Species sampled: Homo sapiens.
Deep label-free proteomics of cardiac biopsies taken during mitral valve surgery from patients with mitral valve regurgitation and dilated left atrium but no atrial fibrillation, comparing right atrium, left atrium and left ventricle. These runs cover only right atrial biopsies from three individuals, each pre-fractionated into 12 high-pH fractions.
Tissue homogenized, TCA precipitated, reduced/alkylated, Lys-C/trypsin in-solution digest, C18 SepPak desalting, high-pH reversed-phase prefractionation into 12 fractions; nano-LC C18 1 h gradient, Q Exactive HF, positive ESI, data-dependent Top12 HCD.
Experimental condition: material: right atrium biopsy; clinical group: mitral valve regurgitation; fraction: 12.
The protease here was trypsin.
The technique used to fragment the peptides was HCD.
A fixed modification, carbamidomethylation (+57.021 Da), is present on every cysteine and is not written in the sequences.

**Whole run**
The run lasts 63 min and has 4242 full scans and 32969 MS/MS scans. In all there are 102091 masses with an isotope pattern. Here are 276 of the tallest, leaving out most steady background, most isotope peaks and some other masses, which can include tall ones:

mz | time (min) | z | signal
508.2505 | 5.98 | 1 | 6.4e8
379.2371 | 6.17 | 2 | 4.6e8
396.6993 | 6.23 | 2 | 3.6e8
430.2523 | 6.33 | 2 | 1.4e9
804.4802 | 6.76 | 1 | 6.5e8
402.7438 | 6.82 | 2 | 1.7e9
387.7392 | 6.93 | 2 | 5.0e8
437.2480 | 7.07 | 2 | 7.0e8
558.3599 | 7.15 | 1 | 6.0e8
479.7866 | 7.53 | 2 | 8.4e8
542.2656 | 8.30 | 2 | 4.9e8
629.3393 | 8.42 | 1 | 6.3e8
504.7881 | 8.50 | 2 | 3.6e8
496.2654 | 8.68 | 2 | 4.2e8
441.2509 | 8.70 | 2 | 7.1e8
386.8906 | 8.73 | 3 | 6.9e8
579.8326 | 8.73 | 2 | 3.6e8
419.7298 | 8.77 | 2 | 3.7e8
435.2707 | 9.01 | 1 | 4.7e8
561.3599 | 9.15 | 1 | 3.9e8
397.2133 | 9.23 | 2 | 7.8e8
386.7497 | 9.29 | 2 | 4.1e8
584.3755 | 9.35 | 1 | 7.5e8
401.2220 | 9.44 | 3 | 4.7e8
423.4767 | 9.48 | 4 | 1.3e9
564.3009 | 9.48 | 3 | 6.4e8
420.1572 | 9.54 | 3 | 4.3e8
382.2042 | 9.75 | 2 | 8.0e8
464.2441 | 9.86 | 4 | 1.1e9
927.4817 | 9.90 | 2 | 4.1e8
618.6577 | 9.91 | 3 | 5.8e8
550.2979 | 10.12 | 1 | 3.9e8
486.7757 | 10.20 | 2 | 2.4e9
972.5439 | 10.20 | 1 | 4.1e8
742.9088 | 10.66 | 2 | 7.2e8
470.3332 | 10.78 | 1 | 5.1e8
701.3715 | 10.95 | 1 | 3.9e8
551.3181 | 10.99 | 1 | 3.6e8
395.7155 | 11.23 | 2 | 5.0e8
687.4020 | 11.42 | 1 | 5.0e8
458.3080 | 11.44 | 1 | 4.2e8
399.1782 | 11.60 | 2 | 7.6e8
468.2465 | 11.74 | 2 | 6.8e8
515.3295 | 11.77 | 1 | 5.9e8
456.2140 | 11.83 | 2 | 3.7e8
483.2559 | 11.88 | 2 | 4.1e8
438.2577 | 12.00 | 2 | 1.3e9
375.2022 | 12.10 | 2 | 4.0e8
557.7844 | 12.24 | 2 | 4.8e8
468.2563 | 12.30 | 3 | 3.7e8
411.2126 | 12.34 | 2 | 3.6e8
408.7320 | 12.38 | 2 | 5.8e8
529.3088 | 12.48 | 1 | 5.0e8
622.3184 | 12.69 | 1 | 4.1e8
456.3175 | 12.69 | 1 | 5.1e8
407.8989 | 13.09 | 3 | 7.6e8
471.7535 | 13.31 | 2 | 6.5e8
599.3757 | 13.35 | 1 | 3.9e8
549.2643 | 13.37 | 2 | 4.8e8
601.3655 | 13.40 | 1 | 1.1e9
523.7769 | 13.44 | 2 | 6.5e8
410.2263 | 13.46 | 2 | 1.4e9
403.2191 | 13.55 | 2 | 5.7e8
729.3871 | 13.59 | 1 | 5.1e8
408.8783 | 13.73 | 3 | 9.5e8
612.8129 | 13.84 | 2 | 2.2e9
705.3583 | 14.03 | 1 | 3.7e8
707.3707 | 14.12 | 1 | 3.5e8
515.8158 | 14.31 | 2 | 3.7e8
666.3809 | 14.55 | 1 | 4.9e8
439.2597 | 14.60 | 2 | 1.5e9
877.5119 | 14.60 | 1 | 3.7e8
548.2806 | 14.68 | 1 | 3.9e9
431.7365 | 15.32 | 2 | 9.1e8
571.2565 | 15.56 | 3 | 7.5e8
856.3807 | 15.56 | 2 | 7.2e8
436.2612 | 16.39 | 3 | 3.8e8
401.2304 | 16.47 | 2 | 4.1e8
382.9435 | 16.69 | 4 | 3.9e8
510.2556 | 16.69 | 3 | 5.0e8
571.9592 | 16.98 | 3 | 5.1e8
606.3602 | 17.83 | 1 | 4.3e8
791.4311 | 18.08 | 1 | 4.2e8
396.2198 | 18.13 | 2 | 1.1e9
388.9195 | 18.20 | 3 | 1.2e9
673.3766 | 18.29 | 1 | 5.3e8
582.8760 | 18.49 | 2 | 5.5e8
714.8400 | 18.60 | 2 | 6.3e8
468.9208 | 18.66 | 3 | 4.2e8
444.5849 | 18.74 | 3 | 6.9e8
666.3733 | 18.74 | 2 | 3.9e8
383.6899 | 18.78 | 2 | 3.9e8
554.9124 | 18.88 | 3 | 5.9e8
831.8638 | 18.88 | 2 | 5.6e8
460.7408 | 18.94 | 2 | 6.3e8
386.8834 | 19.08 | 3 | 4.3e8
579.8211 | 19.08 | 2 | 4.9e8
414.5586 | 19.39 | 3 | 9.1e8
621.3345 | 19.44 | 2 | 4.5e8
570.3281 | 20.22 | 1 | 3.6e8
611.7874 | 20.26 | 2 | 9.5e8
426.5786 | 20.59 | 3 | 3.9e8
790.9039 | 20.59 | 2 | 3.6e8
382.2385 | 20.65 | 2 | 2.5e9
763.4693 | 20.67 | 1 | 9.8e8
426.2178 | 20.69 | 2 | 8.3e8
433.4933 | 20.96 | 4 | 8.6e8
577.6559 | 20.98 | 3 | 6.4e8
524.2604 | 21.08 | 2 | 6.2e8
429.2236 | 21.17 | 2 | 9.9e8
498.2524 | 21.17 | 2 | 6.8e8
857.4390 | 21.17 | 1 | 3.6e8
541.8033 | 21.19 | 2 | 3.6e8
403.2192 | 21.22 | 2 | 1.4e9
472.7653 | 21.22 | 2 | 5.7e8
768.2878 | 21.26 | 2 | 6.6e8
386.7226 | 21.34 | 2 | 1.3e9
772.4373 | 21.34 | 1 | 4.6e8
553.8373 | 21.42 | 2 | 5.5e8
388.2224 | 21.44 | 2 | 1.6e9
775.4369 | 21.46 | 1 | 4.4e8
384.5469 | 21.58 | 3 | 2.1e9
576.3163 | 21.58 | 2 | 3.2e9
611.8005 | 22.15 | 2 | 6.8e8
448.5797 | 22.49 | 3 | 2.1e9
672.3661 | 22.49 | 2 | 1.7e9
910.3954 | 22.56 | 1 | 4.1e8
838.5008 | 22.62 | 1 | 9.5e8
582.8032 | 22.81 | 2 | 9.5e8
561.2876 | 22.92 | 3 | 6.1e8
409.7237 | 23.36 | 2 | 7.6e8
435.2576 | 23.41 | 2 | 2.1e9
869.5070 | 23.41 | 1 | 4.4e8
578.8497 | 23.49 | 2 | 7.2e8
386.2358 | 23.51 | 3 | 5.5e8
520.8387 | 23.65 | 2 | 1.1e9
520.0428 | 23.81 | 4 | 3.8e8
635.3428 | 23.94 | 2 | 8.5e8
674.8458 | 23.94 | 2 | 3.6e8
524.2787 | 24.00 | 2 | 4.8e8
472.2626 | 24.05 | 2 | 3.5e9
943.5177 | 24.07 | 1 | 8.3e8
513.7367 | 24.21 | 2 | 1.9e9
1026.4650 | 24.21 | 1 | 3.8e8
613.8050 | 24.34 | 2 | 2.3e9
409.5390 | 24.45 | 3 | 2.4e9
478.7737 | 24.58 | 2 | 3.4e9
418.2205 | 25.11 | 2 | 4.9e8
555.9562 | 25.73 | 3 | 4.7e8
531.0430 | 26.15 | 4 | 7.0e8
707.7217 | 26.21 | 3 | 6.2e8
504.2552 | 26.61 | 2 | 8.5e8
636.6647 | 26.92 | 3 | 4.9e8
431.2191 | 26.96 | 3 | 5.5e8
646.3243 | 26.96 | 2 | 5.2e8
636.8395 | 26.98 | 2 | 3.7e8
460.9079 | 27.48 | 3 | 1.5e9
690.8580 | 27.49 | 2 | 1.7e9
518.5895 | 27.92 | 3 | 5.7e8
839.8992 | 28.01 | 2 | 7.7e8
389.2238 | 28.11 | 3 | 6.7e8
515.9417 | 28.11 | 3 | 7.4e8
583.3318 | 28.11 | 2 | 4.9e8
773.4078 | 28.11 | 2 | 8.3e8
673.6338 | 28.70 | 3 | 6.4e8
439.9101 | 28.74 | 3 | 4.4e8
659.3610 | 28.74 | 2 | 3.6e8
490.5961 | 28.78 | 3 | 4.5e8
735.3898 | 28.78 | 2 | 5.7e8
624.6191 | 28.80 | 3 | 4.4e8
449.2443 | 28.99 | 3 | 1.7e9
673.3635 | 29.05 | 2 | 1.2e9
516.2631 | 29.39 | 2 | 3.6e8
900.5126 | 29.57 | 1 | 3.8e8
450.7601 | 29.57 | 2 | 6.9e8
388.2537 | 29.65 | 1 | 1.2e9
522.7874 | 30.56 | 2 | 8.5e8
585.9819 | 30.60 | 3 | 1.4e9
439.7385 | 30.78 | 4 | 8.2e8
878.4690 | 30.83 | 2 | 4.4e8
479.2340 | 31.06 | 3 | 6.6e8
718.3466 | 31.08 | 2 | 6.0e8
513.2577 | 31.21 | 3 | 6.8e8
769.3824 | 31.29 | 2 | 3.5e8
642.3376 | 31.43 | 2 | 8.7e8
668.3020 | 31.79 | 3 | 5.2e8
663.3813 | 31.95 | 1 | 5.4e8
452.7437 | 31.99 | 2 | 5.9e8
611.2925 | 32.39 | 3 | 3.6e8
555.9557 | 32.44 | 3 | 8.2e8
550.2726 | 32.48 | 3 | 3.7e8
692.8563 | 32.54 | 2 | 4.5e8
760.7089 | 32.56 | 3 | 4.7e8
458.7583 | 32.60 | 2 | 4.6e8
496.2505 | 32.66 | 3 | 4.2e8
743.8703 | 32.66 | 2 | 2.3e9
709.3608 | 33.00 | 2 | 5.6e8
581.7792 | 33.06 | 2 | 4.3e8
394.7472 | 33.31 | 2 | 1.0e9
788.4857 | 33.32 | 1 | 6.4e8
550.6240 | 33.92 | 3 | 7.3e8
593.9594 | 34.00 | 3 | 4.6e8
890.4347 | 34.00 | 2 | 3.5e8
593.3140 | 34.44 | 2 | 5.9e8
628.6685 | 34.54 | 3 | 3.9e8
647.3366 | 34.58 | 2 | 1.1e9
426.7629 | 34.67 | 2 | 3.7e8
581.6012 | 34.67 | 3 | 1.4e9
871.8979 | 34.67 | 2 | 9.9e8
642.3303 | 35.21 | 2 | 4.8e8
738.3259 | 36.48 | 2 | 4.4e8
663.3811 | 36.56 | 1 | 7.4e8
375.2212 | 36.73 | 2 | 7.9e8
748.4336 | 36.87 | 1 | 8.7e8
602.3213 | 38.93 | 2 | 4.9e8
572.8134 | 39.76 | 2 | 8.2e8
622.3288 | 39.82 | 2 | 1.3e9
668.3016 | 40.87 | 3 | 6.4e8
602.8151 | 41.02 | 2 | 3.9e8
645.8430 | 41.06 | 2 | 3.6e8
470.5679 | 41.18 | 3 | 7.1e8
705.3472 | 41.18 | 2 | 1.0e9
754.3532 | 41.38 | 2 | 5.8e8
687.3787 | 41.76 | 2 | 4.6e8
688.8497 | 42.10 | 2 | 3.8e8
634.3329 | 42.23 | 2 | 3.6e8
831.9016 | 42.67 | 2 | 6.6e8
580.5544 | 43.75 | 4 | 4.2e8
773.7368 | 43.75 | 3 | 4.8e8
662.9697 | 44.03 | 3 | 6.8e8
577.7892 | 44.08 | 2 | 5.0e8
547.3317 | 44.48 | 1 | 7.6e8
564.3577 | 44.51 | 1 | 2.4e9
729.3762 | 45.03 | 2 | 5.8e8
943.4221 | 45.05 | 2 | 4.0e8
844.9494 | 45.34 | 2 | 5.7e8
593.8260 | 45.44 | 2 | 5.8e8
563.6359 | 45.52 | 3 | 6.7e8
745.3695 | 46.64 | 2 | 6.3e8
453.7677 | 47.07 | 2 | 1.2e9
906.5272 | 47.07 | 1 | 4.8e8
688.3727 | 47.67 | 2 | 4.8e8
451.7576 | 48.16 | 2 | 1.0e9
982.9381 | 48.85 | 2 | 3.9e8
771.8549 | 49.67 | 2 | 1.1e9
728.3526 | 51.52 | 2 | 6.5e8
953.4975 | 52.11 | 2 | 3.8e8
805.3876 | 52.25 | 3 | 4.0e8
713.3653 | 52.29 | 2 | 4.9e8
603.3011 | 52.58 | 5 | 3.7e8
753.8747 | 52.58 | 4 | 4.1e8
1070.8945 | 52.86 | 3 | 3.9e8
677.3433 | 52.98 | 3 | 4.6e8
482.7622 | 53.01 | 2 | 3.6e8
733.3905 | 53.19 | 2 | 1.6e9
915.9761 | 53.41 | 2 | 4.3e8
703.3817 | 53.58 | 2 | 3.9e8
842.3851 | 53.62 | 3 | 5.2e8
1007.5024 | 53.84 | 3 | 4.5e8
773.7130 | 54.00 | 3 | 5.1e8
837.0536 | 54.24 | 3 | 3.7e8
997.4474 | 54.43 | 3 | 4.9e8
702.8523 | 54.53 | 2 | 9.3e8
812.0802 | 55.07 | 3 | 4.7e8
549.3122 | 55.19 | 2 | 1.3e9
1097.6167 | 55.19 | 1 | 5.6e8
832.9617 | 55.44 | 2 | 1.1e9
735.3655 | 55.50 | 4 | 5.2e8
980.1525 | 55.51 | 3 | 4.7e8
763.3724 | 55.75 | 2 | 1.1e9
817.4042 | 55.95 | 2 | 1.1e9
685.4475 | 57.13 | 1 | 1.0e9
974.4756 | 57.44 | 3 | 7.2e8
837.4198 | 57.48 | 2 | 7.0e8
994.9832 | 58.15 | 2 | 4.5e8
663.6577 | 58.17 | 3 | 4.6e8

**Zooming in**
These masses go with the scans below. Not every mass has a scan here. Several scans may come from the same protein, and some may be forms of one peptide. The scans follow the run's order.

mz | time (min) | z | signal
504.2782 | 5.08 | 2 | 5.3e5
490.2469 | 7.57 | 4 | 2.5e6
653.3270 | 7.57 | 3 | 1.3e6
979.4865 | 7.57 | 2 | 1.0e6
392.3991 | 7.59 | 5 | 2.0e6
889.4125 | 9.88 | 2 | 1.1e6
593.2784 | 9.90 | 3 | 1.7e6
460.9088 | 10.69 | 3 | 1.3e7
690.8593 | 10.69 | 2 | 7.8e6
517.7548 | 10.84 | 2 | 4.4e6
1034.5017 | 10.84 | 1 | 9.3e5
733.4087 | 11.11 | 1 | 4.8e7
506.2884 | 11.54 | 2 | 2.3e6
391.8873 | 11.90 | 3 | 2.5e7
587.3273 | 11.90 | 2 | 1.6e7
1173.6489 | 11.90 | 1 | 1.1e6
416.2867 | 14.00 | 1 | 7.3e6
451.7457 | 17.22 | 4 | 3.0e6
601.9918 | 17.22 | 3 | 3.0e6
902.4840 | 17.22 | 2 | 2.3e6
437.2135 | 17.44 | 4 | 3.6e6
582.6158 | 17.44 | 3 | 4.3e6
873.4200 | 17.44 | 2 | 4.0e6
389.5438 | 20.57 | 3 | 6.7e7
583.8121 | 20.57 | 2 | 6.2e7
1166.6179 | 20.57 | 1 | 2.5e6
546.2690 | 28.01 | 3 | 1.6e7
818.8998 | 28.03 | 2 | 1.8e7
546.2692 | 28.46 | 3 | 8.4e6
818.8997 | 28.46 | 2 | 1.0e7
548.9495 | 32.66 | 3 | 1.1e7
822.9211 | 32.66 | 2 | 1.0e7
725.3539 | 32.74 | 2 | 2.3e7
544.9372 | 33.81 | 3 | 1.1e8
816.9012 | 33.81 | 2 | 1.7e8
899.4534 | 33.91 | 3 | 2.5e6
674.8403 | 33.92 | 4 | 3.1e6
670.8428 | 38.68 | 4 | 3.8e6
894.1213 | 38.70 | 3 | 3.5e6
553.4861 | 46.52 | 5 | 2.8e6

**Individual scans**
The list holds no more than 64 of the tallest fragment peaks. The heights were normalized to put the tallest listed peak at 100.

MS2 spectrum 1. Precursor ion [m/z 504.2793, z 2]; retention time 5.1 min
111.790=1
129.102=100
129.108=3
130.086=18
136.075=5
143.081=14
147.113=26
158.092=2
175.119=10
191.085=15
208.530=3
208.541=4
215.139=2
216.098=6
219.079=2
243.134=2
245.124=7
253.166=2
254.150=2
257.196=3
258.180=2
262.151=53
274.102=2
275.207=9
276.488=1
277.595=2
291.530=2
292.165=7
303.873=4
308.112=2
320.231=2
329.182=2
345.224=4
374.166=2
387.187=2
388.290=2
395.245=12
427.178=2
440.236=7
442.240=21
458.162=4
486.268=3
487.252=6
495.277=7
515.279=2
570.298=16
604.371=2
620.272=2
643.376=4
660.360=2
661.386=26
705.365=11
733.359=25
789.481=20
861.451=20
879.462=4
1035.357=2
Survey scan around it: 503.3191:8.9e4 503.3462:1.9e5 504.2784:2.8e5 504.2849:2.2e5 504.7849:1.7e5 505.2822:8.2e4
Fragment matches:
y1	147.113
y2	275.207
y3	388.290
y5	604.371
y6	661.386
y7	789.481
y7++	395.245
b2	219.079
b6	620.272
b7	733.359
b8	861.451
y1-H2O	129.102
y1-NH3	130.086
y2-H2O	257.196
y2-NH3	258.180
y6-H2O	643.376
a2	191.085
prec-H2O++	495.277
int. GSE	274.102
int. GSEL	387.187
Assignment: SMKGSELKK 0.98
From: Intermembrane lipid transfer protein VPS13C (VPS13C, Q709C8)

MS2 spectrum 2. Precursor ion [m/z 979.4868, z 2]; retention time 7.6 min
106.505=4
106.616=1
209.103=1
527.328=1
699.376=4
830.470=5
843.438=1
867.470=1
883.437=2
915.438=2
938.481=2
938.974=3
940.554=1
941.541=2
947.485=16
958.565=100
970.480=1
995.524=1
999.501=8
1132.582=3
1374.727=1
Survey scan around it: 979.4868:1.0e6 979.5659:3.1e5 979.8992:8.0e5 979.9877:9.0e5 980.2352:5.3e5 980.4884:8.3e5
Fragment matches:
y7	867.470
y8	995.524
y9	1132.582
y11	1374.727
b2	209.103
prec-CH4SO++	947.485
prec-H2O++	970.480
Assignment: HAM[+15.9949]EVNKHQSNISYRK 0.90
From: Nebulette (NEBL, O76041)

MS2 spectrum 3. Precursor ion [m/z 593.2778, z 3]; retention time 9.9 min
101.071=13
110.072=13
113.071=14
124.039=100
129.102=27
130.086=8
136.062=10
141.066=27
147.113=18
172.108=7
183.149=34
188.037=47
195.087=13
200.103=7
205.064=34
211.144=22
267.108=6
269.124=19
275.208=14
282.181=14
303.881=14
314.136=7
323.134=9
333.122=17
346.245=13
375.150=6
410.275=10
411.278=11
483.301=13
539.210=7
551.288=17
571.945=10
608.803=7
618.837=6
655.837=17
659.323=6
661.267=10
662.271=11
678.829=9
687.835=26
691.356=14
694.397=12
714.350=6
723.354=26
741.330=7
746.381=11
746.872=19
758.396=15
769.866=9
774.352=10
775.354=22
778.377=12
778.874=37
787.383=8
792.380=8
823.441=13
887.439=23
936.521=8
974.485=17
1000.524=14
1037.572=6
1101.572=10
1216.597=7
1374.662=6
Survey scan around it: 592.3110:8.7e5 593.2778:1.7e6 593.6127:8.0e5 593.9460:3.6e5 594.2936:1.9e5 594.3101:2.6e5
Fragment matches:
y1	147.113
y2	275.208
y3	346.245
y4	483.301
y6	758.396
y7	887.439
y8	1000.524
y9	1101.572
y9++	551.288
y10	1216.597
y10++	608.803
y11++	659.323
y12	1374.662
y12++	687.835
y13++	723.354
y14++	787.383
b2	205.064
b3	333.122
y1-H2O	129.102
y1-NH3	130.086
y6-CH4SO	694.397
y7-CH4SO	823.441
y8-CH4SO	936.521
y9-CH4SO	1037.572
y12-CH4SO++	655.837
y12-H2O++	678.829
y13-CH4SO++	691.356
y13-H2O++	714.350
y14-H2O++	778.377
y14-NH3++	778.874
b2-CH4SO	141.066
b3-CH4SO	269.124
prec-CH4SO+++	571.945
int. GTDT	375.150
immonium Q	101.071
immonium H	110.072
Assignment: GM[+15.9949]QAGTDTLEM[+15.9949]QHAKK 0.99
From: Nebulette (NEBL, O76041)

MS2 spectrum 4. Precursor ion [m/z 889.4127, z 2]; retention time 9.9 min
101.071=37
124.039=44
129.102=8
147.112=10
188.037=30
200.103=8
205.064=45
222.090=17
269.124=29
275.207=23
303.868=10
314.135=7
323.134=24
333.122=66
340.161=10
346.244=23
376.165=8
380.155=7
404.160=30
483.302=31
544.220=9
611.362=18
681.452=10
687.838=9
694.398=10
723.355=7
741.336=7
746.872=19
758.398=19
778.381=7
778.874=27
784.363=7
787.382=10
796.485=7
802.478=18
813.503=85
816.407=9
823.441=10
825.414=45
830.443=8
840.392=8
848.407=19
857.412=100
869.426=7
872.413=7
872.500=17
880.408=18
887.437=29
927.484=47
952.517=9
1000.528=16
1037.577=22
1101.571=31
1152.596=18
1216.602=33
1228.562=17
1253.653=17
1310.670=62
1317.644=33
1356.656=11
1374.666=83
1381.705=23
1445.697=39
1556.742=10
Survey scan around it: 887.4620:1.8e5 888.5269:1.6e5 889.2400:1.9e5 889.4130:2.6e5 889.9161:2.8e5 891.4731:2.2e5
Same neutral mass as scan 3, at another charge and at about the same time. The peaks in common include scan 3's y7, y8, y9, y10, y12, y12++, y13++ and y14++.
Fragment matches:
y1	147.112
y2	275.207
y3	346.244
y4	483.302
y5	611.362
y6	758.398
y7	887.437
y8	1000.528
y9	1101.571
y10	1216.602
y11	1317.644
y12	1374.666
y12++	687.838
y13	1445.697
y13++	723.355
y14++	787.382
b2	205.064
b3	333.122
b4	404.160
y1-H2O	129.102
y6-CH4SO	694.398
y7-CH4SO	823.441
y7-H2O	869.426
y9-CH4SO	1037.577
y10-CH4SO	1152.596
y11-CH4SO	1253.653
y12-CH4SO	1310.670
y12-H2O	1356.656
y13-CH4SO	1381.705
y14-NH3	1556.742
y14-H2O++	778.381
y14-NH3++	778.874
b3-CH4SO	269.124
b4-CH4SO	340.161
b6-H2O	544.220
a4	376.165
prec-CH4SO++	857.412
prec-H2O++	880.408
int. QA	200.103
immonium Q	101.071
Assignment: GM[+15.9949]QAGTDTLEM[+15.9949]QHAKK 0.99
From: Nebulette (NEBL, O76041)

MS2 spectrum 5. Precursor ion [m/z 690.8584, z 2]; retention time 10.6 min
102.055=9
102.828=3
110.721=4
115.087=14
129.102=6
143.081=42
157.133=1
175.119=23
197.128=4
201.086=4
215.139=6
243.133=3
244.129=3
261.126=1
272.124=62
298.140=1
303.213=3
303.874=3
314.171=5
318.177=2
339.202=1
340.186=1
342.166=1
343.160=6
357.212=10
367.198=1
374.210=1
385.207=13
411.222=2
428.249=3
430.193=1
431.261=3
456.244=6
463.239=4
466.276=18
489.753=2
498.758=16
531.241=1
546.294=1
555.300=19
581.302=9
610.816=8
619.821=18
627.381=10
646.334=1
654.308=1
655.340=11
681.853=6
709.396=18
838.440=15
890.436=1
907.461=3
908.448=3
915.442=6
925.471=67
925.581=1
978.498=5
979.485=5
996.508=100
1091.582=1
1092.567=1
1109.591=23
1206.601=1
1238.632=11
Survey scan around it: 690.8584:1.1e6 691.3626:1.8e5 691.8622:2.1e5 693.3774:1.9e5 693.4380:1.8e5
Fragment matches:
y1	175.119
y2	303.213
y3	466.276
y4	581.302
y5	709.396
y6	838.440
y7	925.471
y7++	463.239
y8	996.508
y8++	498.758
y9	1109.591
y9++	555.300
y10	1238.632
y10++	619.821
y11++	655.340
b2	143.081
b3	272.124
b4	385.207
b5	456.244
b9	915.442
b11	1206.601
y7-H2O	907.461
y7-NH3	908.448
y8-H2O	978.498
y8-NH3	979.485
y8-H2O++	489.753
y9-H2O	1091.582
y9-NH3	1092.567
y9-H2O++	546.294
y10-H2O++	610.816
y11-H2O++	646.334
b4-H2O	367.198
b7-H2O	654.308
b10-NH3++	531.241
a2	115.087
a3	244.129
a4	357.212
a5	428.249
prec-H2O++	681.853
int. AE	201.086
int. EI-CO	215.139
int. EI	243.133
int. AEI	314.171
immonium E	102.055
Assignment: AAEIASEKDYKR 0.99
From: Nebulette (NEBL, O76041)

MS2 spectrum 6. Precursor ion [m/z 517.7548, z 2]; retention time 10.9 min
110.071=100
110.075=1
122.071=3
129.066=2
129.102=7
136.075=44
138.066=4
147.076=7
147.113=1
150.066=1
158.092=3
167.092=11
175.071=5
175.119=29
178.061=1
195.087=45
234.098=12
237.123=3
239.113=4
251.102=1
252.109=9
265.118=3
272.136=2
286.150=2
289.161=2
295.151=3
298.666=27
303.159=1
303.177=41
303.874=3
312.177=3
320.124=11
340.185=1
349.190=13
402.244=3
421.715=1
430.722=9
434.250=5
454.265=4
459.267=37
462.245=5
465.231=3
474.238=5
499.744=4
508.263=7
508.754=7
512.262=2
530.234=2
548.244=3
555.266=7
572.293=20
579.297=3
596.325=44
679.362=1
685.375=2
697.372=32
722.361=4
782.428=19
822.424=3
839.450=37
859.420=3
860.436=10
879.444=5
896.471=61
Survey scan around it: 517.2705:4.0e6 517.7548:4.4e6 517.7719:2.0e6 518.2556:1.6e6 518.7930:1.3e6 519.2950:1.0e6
Fragment matches:
y1	175.119
y2	289.161
y3	402.244
y4	459.267
y5	596.325
y5++	298.666
y6	697.372
y6++	349.190
y7	860.436
y7++	430.722
y8++	474.238
b2	175.071
y1-NH3	158.092
y2-NH3	272.136
y5-NH3	579.297
y6-H2O	679.362
y6-H2O++	340.185
y7-H2O++	421.715
y8-H2O++	465.231
b3-H2O	320.124
a2	147.076
prec-H2O++	508.754
int. YT-CO	237.123
int. TH	239.113
int. SY	251.102
int. YT	265.118
immonium H	110.071
immonium Y	136.075
Assignment: SSYTHGLNR 0.99
From: Myc target protein 1 (MYCT1, Q8N699)
Apparently also in the isolation window: HGGPLPYHR, 2+, precursor 517.27. Ions: b2 195.087, b3 252.109, y2 312.177, b5 462.245, y4 572.293, y5 685.375, b7 722.361, y6 782.428, y7 839.450, b8 859.420, y8 896.471

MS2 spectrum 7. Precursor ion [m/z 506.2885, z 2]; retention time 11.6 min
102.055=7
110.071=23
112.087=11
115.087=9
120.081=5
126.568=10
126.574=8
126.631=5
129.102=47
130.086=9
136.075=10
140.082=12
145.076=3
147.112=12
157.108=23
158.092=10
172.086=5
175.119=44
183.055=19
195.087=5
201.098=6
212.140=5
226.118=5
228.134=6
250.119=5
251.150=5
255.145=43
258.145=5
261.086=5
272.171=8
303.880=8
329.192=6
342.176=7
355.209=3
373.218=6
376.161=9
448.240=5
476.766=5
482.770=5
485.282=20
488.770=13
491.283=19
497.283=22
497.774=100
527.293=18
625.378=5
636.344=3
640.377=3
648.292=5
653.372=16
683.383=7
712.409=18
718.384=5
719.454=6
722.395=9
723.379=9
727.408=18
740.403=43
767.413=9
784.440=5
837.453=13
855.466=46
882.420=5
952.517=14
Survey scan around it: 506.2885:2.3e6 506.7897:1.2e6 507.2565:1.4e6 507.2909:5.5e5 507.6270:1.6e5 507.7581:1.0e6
Fragment matches:
y1	175.119
y2	272.171
y5	527.293
y6	640.377
y7	727.408
y8	855.466
b4	485.282
b6	653.372
b7	740.403
b8	837.453
y1-H2O	157.108
y1-NH3	158.092
y2-NH3	255.145
y3-NH3	342.176
b6-NH3	636.344
b7-H2O	722.395
b7-NH3	723.379
a6	625.378
a7	712.409
prec-H2O++	497.283
prec-NH3++	497.774
immonium R-NH3	112.087
Assignment: RQSLPASPR 0.99
From: MAP7 domain-containing protein 1 (MAP7D1, Q3KQU3)

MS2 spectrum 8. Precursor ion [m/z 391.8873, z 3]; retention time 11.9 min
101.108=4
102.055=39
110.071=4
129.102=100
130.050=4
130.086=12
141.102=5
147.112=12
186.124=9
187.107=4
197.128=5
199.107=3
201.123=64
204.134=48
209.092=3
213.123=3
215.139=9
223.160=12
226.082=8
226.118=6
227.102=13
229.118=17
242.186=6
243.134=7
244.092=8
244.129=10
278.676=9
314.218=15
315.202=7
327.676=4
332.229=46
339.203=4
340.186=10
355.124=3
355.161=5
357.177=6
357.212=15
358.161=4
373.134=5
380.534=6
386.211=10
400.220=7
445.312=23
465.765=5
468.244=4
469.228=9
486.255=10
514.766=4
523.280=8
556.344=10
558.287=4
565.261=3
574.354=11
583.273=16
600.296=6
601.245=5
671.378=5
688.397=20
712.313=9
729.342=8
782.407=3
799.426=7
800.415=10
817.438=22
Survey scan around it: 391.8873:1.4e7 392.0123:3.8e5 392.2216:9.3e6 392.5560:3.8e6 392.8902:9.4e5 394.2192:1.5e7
Fragment matches:
y1	147.112
y2	204.134
y3	332.229
y4	445.312
y4++	223.160
y5	574.354
y6	688.397
y7	817.438
y8++	465.765
y9++	523.280
b2	244.129
b3	357.212
b4	486.255
b5	600.296
b6	729.342
y1-H2O	129.102
y1-NH3	130.086
y2-H2O	186.124
y2-NH3	187.107
y3-H2O	314.218
y3-NH3	315.202
y5-H2O	556.344
y5-H2O++	278.676
y7-H2O	799.426
y7-NH3	800.415
y7-H2O++	400.220
y9-NH3++	514.766
b2-H2O	226.118
b2-NH3	227.102
b3-H2O	339.203
b3-NH3	340.186
b4-H2O	468.244
b4-NH3	469.228
b5-NH3	583.273
b6-NH3	712.313
a1	101.108
prec-NH3+++	386.211
int. DL-CO	201.123
int. LE-CO	215.139
int. EN-H2O	226.082
int. DL	229.118
int. IK	242.186
int. LE	243.134
int. EN	244.092
int. ENE-H2O	355.124
int. LEN	357.177
int. DLE	358.161
int. ENE	373.134
immonium E	102.055
Assignment: KDLENEIKGK 0.99
From: Nebulette (NEBL, O76041)

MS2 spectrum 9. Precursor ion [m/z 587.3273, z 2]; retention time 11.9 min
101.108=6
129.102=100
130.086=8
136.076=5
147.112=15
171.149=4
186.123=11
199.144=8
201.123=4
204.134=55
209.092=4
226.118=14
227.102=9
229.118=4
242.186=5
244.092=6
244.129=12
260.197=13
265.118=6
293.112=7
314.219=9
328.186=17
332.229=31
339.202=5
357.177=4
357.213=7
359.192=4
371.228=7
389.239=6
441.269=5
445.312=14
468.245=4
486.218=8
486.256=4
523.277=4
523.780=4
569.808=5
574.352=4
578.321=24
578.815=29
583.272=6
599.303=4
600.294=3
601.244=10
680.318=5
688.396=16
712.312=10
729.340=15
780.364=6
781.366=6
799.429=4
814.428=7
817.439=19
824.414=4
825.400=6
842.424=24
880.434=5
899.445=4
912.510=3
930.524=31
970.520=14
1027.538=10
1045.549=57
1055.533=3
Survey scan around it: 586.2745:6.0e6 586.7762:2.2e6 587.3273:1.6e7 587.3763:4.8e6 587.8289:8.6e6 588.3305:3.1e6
Same neutral mass as scan 8, at another charge and at about the same time. The peaks in common include that scan's y1, y2, y3, y4, y5, y6, y7 and y9++.
Fragment matches:
y1	147.112
y2	204.134
y3	332.229
y4	445.312
y5	574.352
y6	688.396
y7	817.439
y8	930.524
y9	1045.549
y9++	523.277
b2	244.129
b3	357.213
b4	486.256
b5	600.294
b6	729.340
b7	842.424
b8	970.520
b9	1027.538
y1-H2O	129.102
y1-NH3	130.086
y2-H2O	186.123
y3-H2O	314.219
y7-H2O	799.429
y8-H2O	912.510
b2-H2O	226.118
b2-NH3	227.102
b3-H2O	339.202
b4-H2O	468.245
b5-NH3	583.272
b6-NH3	712.312
b7-H2O	824.414
b7-NH3	825.400
a1	101.108
a7	814.428
prec-H2O++	578.321
prec-NH3++	578.815
int. DL-CO	201.123
int. DL	229.118
int. IK	242.186
int. EN	244.092
int. LEN	357.177
int. EIK	371.228
int. LENE	486.218
y9++ 13C	523.780
Assignment: KDLENEIKGK 0.99
From: Nebulette (NEBL, O76041)

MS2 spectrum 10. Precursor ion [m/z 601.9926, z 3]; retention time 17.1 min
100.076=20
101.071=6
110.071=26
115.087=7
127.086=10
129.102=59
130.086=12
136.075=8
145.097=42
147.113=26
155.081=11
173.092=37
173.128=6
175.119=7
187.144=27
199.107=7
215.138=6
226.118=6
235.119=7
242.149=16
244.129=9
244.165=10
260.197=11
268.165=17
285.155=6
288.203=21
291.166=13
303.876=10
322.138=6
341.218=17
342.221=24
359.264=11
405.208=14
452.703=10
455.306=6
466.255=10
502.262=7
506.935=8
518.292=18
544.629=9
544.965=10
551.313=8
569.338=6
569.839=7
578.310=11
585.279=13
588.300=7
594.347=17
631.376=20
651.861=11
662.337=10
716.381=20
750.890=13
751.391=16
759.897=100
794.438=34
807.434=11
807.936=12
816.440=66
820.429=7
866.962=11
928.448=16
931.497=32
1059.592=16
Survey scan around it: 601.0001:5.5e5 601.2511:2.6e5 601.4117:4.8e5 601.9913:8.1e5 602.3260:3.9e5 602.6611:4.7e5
Fragment matches:
y1	147.113
y3	291.166
y4	405.208
y5	518.292
y6	631.376
y7	794.438
y8	931.497
y8++	466.255
y9	1059.592
y10++	594.347
y11++	651.861
y12++	716.381
y13++	759.897
y13+++	506.935
y14++	816.440
y14+++	544.629
y15++	866.962
y15+++	578.310
b2	173.092
y1-H2O	129.102
y1-NH3	130.086
y13-H2O++	750.890
y13-NH3++	751.391
y14-H2O++	807.434
b2-H2O	155.081
b3-H2O	268.165
b15-H2O++	820.429
a2	145.097
int. TL-CO	187.144
int. TL	215.138
int. DK	244.129
int. LNG	285.155
int. ILN	341.218
immonium H	110.071
immonium Y	136.075
y14+++ 13C	544.965
y14-H2O++ 13C	807.936
Assignment: ATLSEDKKHYILNGSK 0.99
From: Complex I assembly factor ACAD9, mitochondrial (ACAD9, Q9H845)

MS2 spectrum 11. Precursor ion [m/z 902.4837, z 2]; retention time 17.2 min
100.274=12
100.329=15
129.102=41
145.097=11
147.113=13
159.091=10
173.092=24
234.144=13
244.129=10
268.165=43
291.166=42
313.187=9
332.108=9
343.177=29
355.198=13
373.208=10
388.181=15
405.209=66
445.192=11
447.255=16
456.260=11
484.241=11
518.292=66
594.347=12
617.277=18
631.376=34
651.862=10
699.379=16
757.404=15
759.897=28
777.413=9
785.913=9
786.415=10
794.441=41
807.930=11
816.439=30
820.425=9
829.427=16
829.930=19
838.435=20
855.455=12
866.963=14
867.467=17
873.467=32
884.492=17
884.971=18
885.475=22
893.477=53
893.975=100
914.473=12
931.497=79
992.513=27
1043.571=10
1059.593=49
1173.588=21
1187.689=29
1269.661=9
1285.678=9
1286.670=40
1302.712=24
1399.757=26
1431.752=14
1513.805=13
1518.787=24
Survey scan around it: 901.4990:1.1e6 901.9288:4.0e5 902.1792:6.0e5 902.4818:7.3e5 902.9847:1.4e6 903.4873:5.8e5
Same neutral mass as scan 10, at another charge and at about the same time. The peaks in common include scan 10's y7, y8, y9, y10++, y11++, y13++, y14++ and y15++.
Fragment matches:
y1	147.113
y2	234.144
y3	291.166
y4	405.209
y5	518.292
y6	631.376
y7	794.441
y8	931.497
y9	1059.593
y10	1187.689
y10++	594.347
y11	1302.712
y11++	651.862
y12	1431.752
y13	1518.787
y13++	759.897
y14++	816.439
y15++	866.963
b2	173.092
b4	373.208
b6	617.277
b8	873.467
b10	1173.588
b11	1286.670
b12	1399.757
b13	1513.805
b13++	757.404
b14++	785.913
b15++	829.427
y1-H2O	129.102
y4-NH3	388.181
y7-NH3	777.413
y8-NH3	914.473
y11-NH3	1285.678
y14-NH3++	807.930
b3-H2O	268.165
b4-H2O	355.198
b5-H2O	484.241
b8-H2O	855.455
b9-H2O	992.513
b15-H2O++	820.425
a2	145.097
prec-H2O++	893.477
prec-NH3++	893.975
int. DK	244.129
int. SED	332.108
int. LSED	445.192
b14++ 13C	786.415
b15++ 13C	829.930
y15++ 13C	867.467
Assignment: ATLSEDKKHYILNGSK 0.99
From: Complex I assembly factor ACAD9, mitochondrial (ACAD9, Q9H845)

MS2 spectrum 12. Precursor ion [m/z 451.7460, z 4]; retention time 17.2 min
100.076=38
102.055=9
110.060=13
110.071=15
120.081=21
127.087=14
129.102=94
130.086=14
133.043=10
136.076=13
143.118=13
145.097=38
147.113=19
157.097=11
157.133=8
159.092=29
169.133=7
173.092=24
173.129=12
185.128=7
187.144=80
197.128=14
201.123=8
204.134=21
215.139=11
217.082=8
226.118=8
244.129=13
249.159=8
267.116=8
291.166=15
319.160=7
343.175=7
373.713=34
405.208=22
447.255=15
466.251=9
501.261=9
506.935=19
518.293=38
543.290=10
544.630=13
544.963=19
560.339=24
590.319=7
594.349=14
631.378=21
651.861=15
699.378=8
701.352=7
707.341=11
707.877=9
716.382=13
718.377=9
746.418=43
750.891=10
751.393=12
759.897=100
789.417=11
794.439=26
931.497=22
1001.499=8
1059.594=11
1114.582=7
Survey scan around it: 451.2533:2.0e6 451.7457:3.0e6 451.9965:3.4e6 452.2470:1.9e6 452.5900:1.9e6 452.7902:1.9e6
Same neutral mass as scan 10, in a different charge state and at about the same time. The peaks in common include that scan's y8++, y9, y10++, y11++, y12++, y13++, y13+++ and y14+++.
Fragment matches:
y1	147.113
y3	291.166
y4	405.208
y5	518.293
y6	631.378
y7	794.439
y8	931.497
y8++	466.251
y9	1059.594
y10++	594.349
y11++	651.861
y12++	716.382
y13++	759.897
y13+++	506.935
y14+++	544.630
b2	173.092
y1-H2O	129.102
y1-NH3	130.086
y5-NH3	501.261
y13-H2O++	750.891
y13-NH3++	751.393
a2	145.097
int. LS-CO	173.129
int. TL-CO	187.144
int. TL-H2O	197.128
int. LS	201.123
int. TL	215.139
int. SE	217.082
int. DK	244.129
immonium E	102.055
immonium H	110.071
immonium Y	136.076
y14+++ 13C	544.963
Assignment: ATLSEDKKHYILNGSK 0.99
From: Complex I assembly factor ACAD9, mitochondrial (ACAD9, Q9H845)

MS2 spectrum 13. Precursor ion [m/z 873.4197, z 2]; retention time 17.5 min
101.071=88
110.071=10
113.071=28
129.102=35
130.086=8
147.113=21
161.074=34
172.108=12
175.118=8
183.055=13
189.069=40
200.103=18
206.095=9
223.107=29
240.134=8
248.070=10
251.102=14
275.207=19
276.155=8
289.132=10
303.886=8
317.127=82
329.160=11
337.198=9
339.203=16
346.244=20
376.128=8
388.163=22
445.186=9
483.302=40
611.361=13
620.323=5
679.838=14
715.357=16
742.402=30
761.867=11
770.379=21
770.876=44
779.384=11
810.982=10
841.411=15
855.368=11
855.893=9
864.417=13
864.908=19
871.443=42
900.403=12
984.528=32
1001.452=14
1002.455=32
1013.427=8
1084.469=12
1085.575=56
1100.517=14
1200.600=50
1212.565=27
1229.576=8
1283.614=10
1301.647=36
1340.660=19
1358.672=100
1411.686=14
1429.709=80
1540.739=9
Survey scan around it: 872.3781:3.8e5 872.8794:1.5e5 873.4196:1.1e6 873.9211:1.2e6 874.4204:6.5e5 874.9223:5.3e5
Compared with scan 4, this peptide measures about 31.99 Da lighter. The peaks in common include scan 4's y1, y2, y3, y4 and y5.
Fragment matches:
y1	147.113
y2	275.207
y3	346.244
y4	483.302
y5	611.361
y6	742.402
y7	871.443
y8	984.528
y9	1085.575
y10	1200.600
y11	1301.647
y12	1358.672
y12++	679.838
y13	1429.709
y13++	715.357
y14++	779.384
b2	189.069
b3	317.127
b4	388.163
b5	445.186
y1-H2O	129.102
y1-NH3	130.086
y12-H2O	1340.660
y13-H2O	1411.686
y14-NH3	1540.739
y14-H2O++	770.379
y14-NH3++	770.876
a2	161.074
a3	289.132
prec-H2O++	864.417
prec-NH3++	864.908
int. QA-CO	172.108
int. QA	200.103
int. HAK	337.198
immonium Q	101.071
immonium H	110.071
Assignment: GMQAGTDTLEMQHAKK 0.99
From: Nebulette (NEBL, O76041)

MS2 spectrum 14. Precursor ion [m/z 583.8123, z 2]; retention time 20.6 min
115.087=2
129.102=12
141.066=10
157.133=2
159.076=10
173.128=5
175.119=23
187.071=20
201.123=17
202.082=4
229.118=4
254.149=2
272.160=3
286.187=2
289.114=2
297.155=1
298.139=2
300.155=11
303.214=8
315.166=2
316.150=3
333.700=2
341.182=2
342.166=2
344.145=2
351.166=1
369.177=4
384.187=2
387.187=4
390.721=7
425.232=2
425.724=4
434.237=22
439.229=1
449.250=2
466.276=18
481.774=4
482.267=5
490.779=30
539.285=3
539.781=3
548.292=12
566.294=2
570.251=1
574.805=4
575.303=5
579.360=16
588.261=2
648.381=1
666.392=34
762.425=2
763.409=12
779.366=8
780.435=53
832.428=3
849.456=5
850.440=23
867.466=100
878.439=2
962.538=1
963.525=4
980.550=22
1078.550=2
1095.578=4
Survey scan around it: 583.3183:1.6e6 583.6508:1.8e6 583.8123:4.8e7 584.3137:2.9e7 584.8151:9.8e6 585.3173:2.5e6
Fragment matches:
y1	175.119
y2	303.214
y3	466.276
y4	579.360
y5	666.392
y5++	333.700
y6	780.435
y6++	390.721
y7	867.466
y7++	434.237
y8	980.550
y8++	490.779
y9	1095.578
y9++	548.292
b2	187.071
b3	300.155
b4	387.187
b6	588.261
y2-NH3	286.187
y3-NH3	449.250
y5-H2O	648.381
y6-H2O	762.425
y6-NH3	763.409
y7-H2O	849.456
y7-NH3	850.440
y7-H2O++	425.232
y7-NH3++	425.724
y8-H2O	962.538
y8-NH3	963.525
y8-H2O++	481.774
y8-NH3++	482.267
y9-NH3	1078.550
y9-H2O++	539.285
y9-NH3++	539.781
b4-H2O	369.177
b6-H2O	570.251
a2	159.076
a3	272.160
prec-H2O++	574.805
prec-NH3++	575.303
int. LS-CO	173.128
int. LS	201.123
int. SN	202.082
int. DL	229.118
int. SNS	289.114
int. LSN-H2O	297.155
int. DLS-H2O	298.139
int. LSN	315.166
int. DLS	316.150
Assignment: ADLSNSLYKR 0.99
From: Nebulette (NEBL, O76041)

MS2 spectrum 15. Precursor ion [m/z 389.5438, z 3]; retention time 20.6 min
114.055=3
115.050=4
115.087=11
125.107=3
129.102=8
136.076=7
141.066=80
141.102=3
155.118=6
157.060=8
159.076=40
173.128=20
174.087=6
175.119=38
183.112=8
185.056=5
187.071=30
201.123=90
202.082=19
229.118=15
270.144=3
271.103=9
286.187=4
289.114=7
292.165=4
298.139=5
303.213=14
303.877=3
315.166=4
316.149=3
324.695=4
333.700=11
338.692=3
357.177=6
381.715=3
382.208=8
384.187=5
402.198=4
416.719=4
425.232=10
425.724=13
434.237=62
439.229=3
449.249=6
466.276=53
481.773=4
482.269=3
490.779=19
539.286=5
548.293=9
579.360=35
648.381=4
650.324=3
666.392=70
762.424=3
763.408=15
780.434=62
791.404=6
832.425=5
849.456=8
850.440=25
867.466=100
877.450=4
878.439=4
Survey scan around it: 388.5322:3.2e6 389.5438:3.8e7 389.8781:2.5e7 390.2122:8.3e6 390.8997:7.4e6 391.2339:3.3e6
The same neutral mass as scan 14, in a different charge state and at about the same time. The peaks in common include scan 14's y4, y5, y5++, y6, y7, y7++, y8++ and y9++.
Fragment matches:
y1	175.119
y2	303.213
y3	466.276
y4	579.360
y5	666.392
y5++	333.700
y6	780.434
y7	867.466
y7++	434.237
y8++	490.779
y9++	548.293
b2	187.071
y2-NH3	286.187
y3-NH3	449.249
y5-H2O	648.381
y5-H2O++	324.695
y6-H2O	762.424
y6-NH3	763.408
y6-H2O++	381.715
y6-NH3++	382.208
y7-H2O	849.456
y7-NH3	850.440
y7-H2O++	425.232
y7-NH3++	425.724
y8-H2O++	481.773
y8-NH3++	482.269
y9-H2O++	539.286
a2	159.076
int. LS-CO	173.128
int. SN-CO	174.087
int. LS-H2O	183.112
int. LS	201.123
int. SN	202.082
int. DL	229.118
int. SNS-H2O	271.103
int. SNS	289.114
int. YK	292.165
int. DLS-H2O	298.139
int. LSN	315.166
int. DLS	316.149
int. LSNS	402.198
immonium Y	136.076
Assignment: ADLSNSLYKR 0.99
From: Nebulette (NEBL, O76041)

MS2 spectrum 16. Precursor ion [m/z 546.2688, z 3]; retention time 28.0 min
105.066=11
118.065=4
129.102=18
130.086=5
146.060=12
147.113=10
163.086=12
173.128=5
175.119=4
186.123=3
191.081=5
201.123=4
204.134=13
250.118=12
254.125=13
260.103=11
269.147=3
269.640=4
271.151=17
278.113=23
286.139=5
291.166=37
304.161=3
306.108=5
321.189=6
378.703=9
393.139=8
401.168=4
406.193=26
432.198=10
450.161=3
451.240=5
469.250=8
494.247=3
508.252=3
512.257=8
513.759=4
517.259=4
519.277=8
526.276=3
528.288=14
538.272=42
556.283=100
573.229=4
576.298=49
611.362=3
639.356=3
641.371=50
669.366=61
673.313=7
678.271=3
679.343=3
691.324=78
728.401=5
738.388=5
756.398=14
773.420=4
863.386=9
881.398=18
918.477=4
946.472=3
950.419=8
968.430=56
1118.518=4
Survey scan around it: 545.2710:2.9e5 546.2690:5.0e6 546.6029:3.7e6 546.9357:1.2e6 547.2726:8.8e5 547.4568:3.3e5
Fragment matches:
y1	147.113
y2	204.134
y3	291.166
y4	406.193
y5	519.277
y6	576.298
y7	691.324
y8	881.398
y9	968.430
y14+++	508.252
b2	271.151
b4	469.250
b5	556.283
b6	669.366
b7	756.398
b7++	378.703
b8	946.472
b10	1118.518
y1-H2O	129.102
y1-NH3	130.086
y2-H2O	186.123
y7-H2O	673.313
y8-H2O	863.386
y8-H2O++	432.198
y9-H2O	950.419
b2-NH3	254.125
b4-H2O	451.240
b5-H2O	538.272
b5-H2O++	269.640
b7-H2O	738.388
a5	528.288
a6	641.371
a7	728.401
a8	918.477
int. SI-CO	173.128
int. SI	201.123
int. SW[+3.9949]-CO	250.118
int. SW[+3.9949]-H2O	260.103
int. SW[+3.9949]	278.113
int. PTS	286.139
int. W[+3.9949]D	306.108
int. SW[+3.9949]D	393.139
int. DGLD	401.168
int. SW[+3.9949]DG	450.161
Assignment: NRPTSISW[+3.9949]DGLDSGK 0.90
From: Phosphatidylethanolamine-binding protein 1 (PEBP1, P30086)

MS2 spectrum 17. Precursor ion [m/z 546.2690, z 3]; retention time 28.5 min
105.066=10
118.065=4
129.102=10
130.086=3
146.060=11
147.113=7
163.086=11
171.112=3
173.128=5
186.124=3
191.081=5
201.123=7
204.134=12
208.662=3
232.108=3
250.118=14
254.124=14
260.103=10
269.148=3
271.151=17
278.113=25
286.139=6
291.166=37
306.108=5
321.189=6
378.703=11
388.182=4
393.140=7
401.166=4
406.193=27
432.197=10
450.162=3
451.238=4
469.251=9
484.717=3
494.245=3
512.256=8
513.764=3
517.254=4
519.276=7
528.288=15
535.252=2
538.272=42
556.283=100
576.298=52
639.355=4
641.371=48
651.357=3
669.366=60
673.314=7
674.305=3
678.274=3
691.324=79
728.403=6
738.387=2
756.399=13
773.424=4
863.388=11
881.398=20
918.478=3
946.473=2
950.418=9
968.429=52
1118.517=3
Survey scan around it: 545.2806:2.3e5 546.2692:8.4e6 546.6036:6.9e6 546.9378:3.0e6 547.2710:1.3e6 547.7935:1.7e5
Same precursor as scan 16. The peaks in common include scan 16's y2, y3, y4, y5, y6, y7, y8 and y9.
Fragment matches:
y1	147.113
y2	204.134
y3	291.166
y4	406.193
y5	519.276
y6	576.298
y7	691.324
y8	881.398
y9	968.429
y9++	484.717
b2	271.151
b4	469.251
b5	556.283
b6	669.366
b7	756.399
b7++	378.703
b8	946.473
b10	1118.517
y1-H2O	129.102
y1-NH3	130.086
y2-H2O	186.124
y4-H2O	388.182
y7-H2O	673.314
y8-H2O	863.388
y8-H2O++	432.197
y9-H2O	950.418
b2-NH3	254.124
b4-H2O	451.238
b5-H2O	538.272
b6-H2O	651.357
b7-H2O	738.387
a5	528.288
a6	641.371
a7	728.403
a8	918.478
int. GL	171.112
int. SI-CO	173.128
int. SI	201.123
int. SW[+3.9949]-CO	250.118
int. SW[+3.9949]-H2O	260.103
int. SW[+3.9949]	278.113
int. PTS	286.139
int. W[+3.9949]D	306.108
int. SW[+3.9949]D	393.140
int. DGLD	401.166
int. SW[+3.9949]DG	450.162
Assignment: NRPTSISW[+3.9949]DGLDSGK 0.90
From: Phosphatidylethanolamine-binding protein 1 (PEBP1, P30086)

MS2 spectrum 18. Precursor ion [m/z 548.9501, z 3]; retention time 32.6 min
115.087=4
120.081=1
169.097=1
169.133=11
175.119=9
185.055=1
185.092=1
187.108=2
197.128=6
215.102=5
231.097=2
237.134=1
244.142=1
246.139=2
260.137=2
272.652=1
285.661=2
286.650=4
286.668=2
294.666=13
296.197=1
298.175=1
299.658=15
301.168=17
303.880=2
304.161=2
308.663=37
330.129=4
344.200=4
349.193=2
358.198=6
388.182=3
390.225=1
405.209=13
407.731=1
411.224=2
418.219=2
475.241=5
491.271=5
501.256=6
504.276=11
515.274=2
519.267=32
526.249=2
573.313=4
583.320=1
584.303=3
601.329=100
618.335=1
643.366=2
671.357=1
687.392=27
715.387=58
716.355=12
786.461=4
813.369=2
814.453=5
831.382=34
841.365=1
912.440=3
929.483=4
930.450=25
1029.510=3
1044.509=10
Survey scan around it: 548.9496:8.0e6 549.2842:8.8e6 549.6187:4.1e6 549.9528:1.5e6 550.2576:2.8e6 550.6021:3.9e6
Fragment matches:
y1	175.119
y2	304.161
y3	405.209
y4	504.276
y5	601.329
y5++	301.168
y6	716.355
y7	831.382
y8	930.450
y9	1029.510
b4	418.219
b5	519.267
b5++	260.137
b6++	308.663
b7	715.387
b7++	358.198
b8	814.453
b8++	407.731
b9	929.483
b10	1044.509
y3-NH3	388.182
y5-H2O	583.320
y5-NH3	584.303
y7-H2O	813.369
b5-H2O	501.256
b6-H2O++	299.658
b7-H2O++	349.193
a4	390.225
a5	491.271
a7	687.392
a8	786.461
int. PV-CO	169.133
int. VD-CO	187.108
int. PV	197.128
int. VD	215.102
int. TE	231.097
int. PVV	296.197
int. TPV	298.175
int. VDD	330.129
int. PVVD	411.224
int. PVVDD	526.249
immonium F	120.081
Assignment: GRGFTPVVDDPVTER 0.99
From: Nebulette (NEBL, O76041)

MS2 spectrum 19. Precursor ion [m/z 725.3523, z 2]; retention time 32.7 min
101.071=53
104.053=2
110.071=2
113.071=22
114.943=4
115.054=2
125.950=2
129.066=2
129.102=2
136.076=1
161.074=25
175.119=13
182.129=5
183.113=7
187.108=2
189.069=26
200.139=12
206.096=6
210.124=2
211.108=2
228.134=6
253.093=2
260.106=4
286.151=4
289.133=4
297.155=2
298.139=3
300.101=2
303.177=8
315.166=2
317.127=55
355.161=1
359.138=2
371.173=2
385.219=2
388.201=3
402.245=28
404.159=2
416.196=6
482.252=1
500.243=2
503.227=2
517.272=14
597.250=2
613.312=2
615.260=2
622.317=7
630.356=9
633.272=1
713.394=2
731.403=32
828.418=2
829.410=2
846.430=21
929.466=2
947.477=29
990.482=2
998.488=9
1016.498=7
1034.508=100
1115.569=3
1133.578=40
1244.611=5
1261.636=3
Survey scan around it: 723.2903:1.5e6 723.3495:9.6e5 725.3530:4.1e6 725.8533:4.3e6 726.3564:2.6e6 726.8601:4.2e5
Fragment matches:
y1	175.119
y2	303.177
y3	402.245
y4	517.272
y5	630.356
y6	731.403
y7	846.430
y8	947.477
y9	1034.508
y10	1133.578
y11	1261.636
b2	189.069
b3	317.127
b4	416.196
b5	503.227
y2-NH3	286.151
y3-NH3	385.219
y4-NH3	500.243
y6-H2O	713.394
y7-H2O	828.418
y7-NH3	829.410
y8-H2O	929.466
y9-H2O	1016.498
y10-H2O	1115.569
y11-NH3	1244.611
y11-H2O++	622.317
b3-NH3	300.101
a2	161.074
a3	289.133
a4	388.201
int. VS	187.108
int. QV-CO	200.139
int. QV	228.134
int. MQ	260.106
int. QVS-H2O	297.155
int. QVS	315.166
immonium Q	101.071
immonium M	104.053
Assignment: GMQVSTDTLDVQR 0.99
From: Nebulette (NEBL, O76041)

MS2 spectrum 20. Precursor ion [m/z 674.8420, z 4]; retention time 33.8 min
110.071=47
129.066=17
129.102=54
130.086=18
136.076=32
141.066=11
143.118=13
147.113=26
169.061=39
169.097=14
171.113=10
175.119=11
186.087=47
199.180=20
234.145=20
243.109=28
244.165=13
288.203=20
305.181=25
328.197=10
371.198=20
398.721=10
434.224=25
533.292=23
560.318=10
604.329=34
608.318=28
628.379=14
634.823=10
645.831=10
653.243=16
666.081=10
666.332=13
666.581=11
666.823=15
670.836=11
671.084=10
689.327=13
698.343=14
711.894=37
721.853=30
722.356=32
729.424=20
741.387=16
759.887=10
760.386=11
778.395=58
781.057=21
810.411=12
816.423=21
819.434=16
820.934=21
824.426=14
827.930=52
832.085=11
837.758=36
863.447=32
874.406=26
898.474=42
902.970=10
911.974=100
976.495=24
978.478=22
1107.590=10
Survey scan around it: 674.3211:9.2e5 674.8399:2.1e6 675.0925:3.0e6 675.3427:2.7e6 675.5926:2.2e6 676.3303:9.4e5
Fragment matches:
y1	147.113
y2	234.145
y3	305.181
y4	434.224
y5	533.292
y6	604.329
y7	741.387
y7++	371.198
y13++	721.853
y14++	778.395
y15++	827.930
y16++	863.447
y17++	911.974
y17+++	608.318
y18++	976.495
y21+++	781.057
y23+++	837.758
b2	186.087
b3	243.109
b8	874.406
b18++	978.478
b19+++	698.343
y1-H2O	129.102
y1-NH3	130.086
y17-H2O++	902.970
b2-NH3	169.061
b8-CH4SO	810.411
int. GI-CO	143.118
int. PA	169.097
int. GI	171.113
immonium H	110.071
y13++ 13C	722.356
Assignment: GQGIM[+15.9949]NKEPAVIGRPDFEHAVEASK 0.99
From: Nebulette (NEBL, O76041)

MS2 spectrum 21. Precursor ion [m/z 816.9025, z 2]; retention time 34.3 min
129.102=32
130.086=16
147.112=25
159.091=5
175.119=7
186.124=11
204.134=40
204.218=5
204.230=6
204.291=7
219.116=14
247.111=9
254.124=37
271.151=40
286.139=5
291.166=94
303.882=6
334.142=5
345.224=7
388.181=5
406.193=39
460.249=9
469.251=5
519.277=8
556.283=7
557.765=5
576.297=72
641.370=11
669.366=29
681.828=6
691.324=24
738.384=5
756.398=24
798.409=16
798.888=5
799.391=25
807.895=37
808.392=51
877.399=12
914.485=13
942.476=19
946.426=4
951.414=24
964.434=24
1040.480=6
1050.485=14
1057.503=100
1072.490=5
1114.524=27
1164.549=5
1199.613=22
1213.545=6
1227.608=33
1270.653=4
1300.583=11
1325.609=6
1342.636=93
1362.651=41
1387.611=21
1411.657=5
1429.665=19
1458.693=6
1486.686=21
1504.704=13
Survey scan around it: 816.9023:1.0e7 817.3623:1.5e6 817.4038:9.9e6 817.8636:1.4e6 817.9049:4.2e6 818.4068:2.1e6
Relative to scan 16, the neutral mass is about 3.99 Da lighter. Recurring here: scan 16's b7, y1, y2, y3, y4, y5, y6 and y7. Moved by the same mass: that scan's b8 to 942.476, b10 to 1114.524, y8 to 877.399, y9 to 964.434.
Fragment matches:
y1	147.112
y2	204.134
y3	291.166
y4	406.193
y5	519.277
y6	576.297
y7	691.324
y8	877.399
y9	964.434
y11	1164.549
y13	1362.651
y13++	681.828
b2	271.151
b4	469.251
b5	556.283
b6	669.366
b7	756.398
b8	942.476
b9	1057.503
b10	1114.524
b10++	557.765
b11	1227.608
b12	1342.636
b13	1429.665
b14	1486.686
y1-H2O	129.102
y1-NH3	130.086
y2-H2O	186.124
y4-H2O	388.181
y9-H2O	946.426
b2-NH3	254.124
b7-H2O	738.384
b9-NH3	1040.480
b12-NH3	1325.609
b13-H2O	1411.657
a6	641.370
a8	914.485
a11	1199.613
a14	1458.693
prec-H2O++	807.895
prec-NH3++	808.392
int. PTS	286.139
immonium W	159.091
Assignment: NRPTSISWDGLDSGK 0.99
From: Phosphatidylethanolamine-binding protein 1 (PEBP1, P30086)
Apparently also in the isolation window: M[+15.9949]VSSYVGENAEFER, 2+, precursor 817.36. Ions: y1 175.119, b2 247.111, b3 334.142, y8 951.414, y9 1050.485, y10 1213.545, y11 1300.583, y12 1387.611

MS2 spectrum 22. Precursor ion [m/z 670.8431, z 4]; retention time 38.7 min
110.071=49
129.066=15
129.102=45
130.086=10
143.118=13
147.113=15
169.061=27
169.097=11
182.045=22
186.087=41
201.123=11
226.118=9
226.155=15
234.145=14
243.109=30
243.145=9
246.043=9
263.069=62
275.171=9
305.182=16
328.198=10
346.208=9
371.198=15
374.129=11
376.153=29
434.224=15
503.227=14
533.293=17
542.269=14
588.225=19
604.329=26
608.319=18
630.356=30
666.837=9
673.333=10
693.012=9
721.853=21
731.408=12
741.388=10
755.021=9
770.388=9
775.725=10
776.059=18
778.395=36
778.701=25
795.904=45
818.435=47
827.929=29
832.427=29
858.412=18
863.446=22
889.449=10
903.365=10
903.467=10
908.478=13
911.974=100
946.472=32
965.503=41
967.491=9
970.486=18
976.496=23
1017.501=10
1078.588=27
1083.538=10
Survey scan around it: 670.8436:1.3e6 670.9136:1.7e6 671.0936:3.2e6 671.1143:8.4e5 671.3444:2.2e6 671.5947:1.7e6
Against scan 20, the neutral mass is about 16.00 Da lighter. The peaks in common include scan 20's y7++, y13++, y14++, y15++, y16++, y17++, y17+++ and y18++. Moved by the same mass, divided by the ion's charge: scan 20's b8 to 858.412, b18++ to 970.486, b19+++ to 693.012, y21+++ to 775.725.
Fragment matches:
y1	147.113
y2	234.145
y3	305.182
y4	434.224
y5	533.293
y6	604.329
y7	741.388
y7++	371.198
y9	1017.501
y13++	721.853
y14++	778.395
y15++	827.929
y16++	863.446
y17++	911.974
y17+++	608.319
y18++	976.496
y21+++	775.725
b2	186.087
b3	243.109
b8	858.412
b16++	832.427
b18++	970.486
b19+++	693.012
y1-H2O	129.102
y1-NH3	130.086
y17-NH3++	903.467
y18-H2O++	967.491
b2-NH3	169.061
int. PA	169.097
int. NK	243.145
int. MNKE	503.227
immonium H	110.071
y21+++ 13C	776.059
Assignment: GQGIMNKEPAVIGRPDFEHAVEASK 0.99
From: Nebulette (NEBL, O76041)

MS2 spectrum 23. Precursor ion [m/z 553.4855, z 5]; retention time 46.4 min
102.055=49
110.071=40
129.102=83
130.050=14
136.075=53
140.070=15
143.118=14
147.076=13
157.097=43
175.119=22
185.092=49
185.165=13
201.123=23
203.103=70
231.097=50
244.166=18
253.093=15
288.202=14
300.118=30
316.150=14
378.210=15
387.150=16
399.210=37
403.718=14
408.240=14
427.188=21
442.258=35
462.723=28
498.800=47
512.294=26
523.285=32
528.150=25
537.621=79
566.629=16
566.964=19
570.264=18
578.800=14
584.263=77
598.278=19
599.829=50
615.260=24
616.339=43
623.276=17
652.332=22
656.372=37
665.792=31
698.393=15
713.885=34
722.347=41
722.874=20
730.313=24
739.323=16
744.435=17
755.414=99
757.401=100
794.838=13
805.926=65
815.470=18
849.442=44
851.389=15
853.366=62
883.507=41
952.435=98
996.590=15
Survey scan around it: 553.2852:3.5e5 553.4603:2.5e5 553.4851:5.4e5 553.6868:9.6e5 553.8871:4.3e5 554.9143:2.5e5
Fragment matches: nothing assigned
Assignment: none found

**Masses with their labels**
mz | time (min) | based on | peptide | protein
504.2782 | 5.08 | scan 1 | SMKGSELKK | VPS13C
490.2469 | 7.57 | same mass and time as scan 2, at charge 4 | HAM[+15.9949]EVNKHQSNISYRK | NEBL
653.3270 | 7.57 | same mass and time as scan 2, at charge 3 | HAM[+15.9949]EVNKHQSNISYRK | NEBL
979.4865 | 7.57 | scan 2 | HAM[+15.9949]EVNKHQSNISYRK | NEBL
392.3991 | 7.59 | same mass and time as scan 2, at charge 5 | HAM[+15.9949]EVNKHQSNISYRK | NEBL
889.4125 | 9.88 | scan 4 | GM[+15.9949]QAGTDTLEM[+15.9949]QHAKK | NEBL
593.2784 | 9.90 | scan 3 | GM[+15.9949]QAGTDTLEM[+15.9949]QHAKK | NEBL
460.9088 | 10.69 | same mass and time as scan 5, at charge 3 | AAEIASEKDYKR | NEBL
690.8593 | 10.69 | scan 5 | AAEIASEKDYKR | NEBL
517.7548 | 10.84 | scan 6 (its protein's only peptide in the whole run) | SSYTHGLNR | MYCT1 (rests on one peptide)
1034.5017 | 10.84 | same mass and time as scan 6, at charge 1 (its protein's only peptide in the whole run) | SSYTHGLNR | MYCT1 (rests on one peptide)
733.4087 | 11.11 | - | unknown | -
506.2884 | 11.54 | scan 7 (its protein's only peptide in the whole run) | RQSLPASPR | MAP7D1 (rests on one peptide)
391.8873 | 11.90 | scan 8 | KDLENEIKGK | NEBL
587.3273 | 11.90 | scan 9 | KDLENEIKGK | NEBL
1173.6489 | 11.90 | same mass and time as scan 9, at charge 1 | KDLENEIKGK | NEBL
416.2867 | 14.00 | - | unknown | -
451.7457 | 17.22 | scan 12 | ATLSEDKKHYILNGSK | ACAD9
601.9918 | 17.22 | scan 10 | ATLSEDKKHYILNGSK | ACAD9
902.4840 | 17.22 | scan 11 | ATLSEDKKHYILNGSK | ACAD9
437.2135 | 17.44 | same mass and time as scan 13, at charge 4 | GMQAGTDTLEMQHAKK | NEBL
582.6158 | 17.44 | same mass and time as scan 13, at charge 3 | GMQAGTDTLEMQHAKK | NEBL
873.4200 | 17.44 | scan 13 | GMQAGTDTLEMQHAKK | NEBL
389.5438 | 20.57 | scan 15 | ADLSNSLYKR | NEBL
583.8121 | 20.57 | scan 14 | ADLSNSLYKR | NEBL
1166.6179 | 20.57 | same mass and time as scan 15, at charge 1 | ADLSNSLYKR | NEBL
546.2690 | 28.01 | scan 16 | NRPTSISW[+3.9949]DGLDSGK | PEBP1
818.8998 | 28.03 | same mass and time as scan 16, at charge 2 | NRPTSISW[+3.9949]DGLDSGK | PEBP1
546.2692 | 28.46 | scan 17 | NRPTSISW[+3.9949]DGLDSGK | PEBP1
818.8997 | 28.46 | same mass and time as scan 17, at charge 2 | NRPTSISW[+3.9949]DGLDSGK | PEBP1
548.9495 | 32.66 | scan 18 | GRGFTPVVDDPVTER | NEBL
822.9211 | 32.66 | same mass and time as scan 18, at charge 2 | GRGFTPVVDDPVTER | NEBL
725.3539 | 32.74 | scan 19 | GMQVSTDTLDVQR | NEBL
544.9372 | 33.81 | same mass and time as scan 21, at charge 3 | NRPTSISWDGLDSGK | PEBP1
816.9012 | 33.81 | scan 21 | NRPTSISWDGLDSGK | PEBP1
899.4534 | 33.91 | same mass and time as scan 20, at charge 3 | GQGIM[+15.9949]NKEPAVIGRPDFEHAVEASK | NEBL
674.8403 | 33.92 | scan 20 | GQGIM[+15.9949]NKEPAVIGRPDFEHAVEASK | NEBL
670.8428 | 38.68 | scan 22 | GQGIMNKEPAVIGRPDFEHAVEASK | NEBL
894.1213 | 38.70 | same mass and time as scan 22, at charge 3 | GQGIMNKEPAVIGRPDFEHAVEASK | NEBL
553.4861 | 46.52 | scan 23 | unknown | -

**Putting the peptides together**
- Scans 2, 3, 4, 5, 8, 9, 13, 14, 15, 18, 19, 20 and 22: 8 peptides of Nebulette (NEBL, O76041). These scans cover residues 95-104, 150-165, 200-224, 414-423, 461-488, 498-510 and 794-808 of its 1014 residues.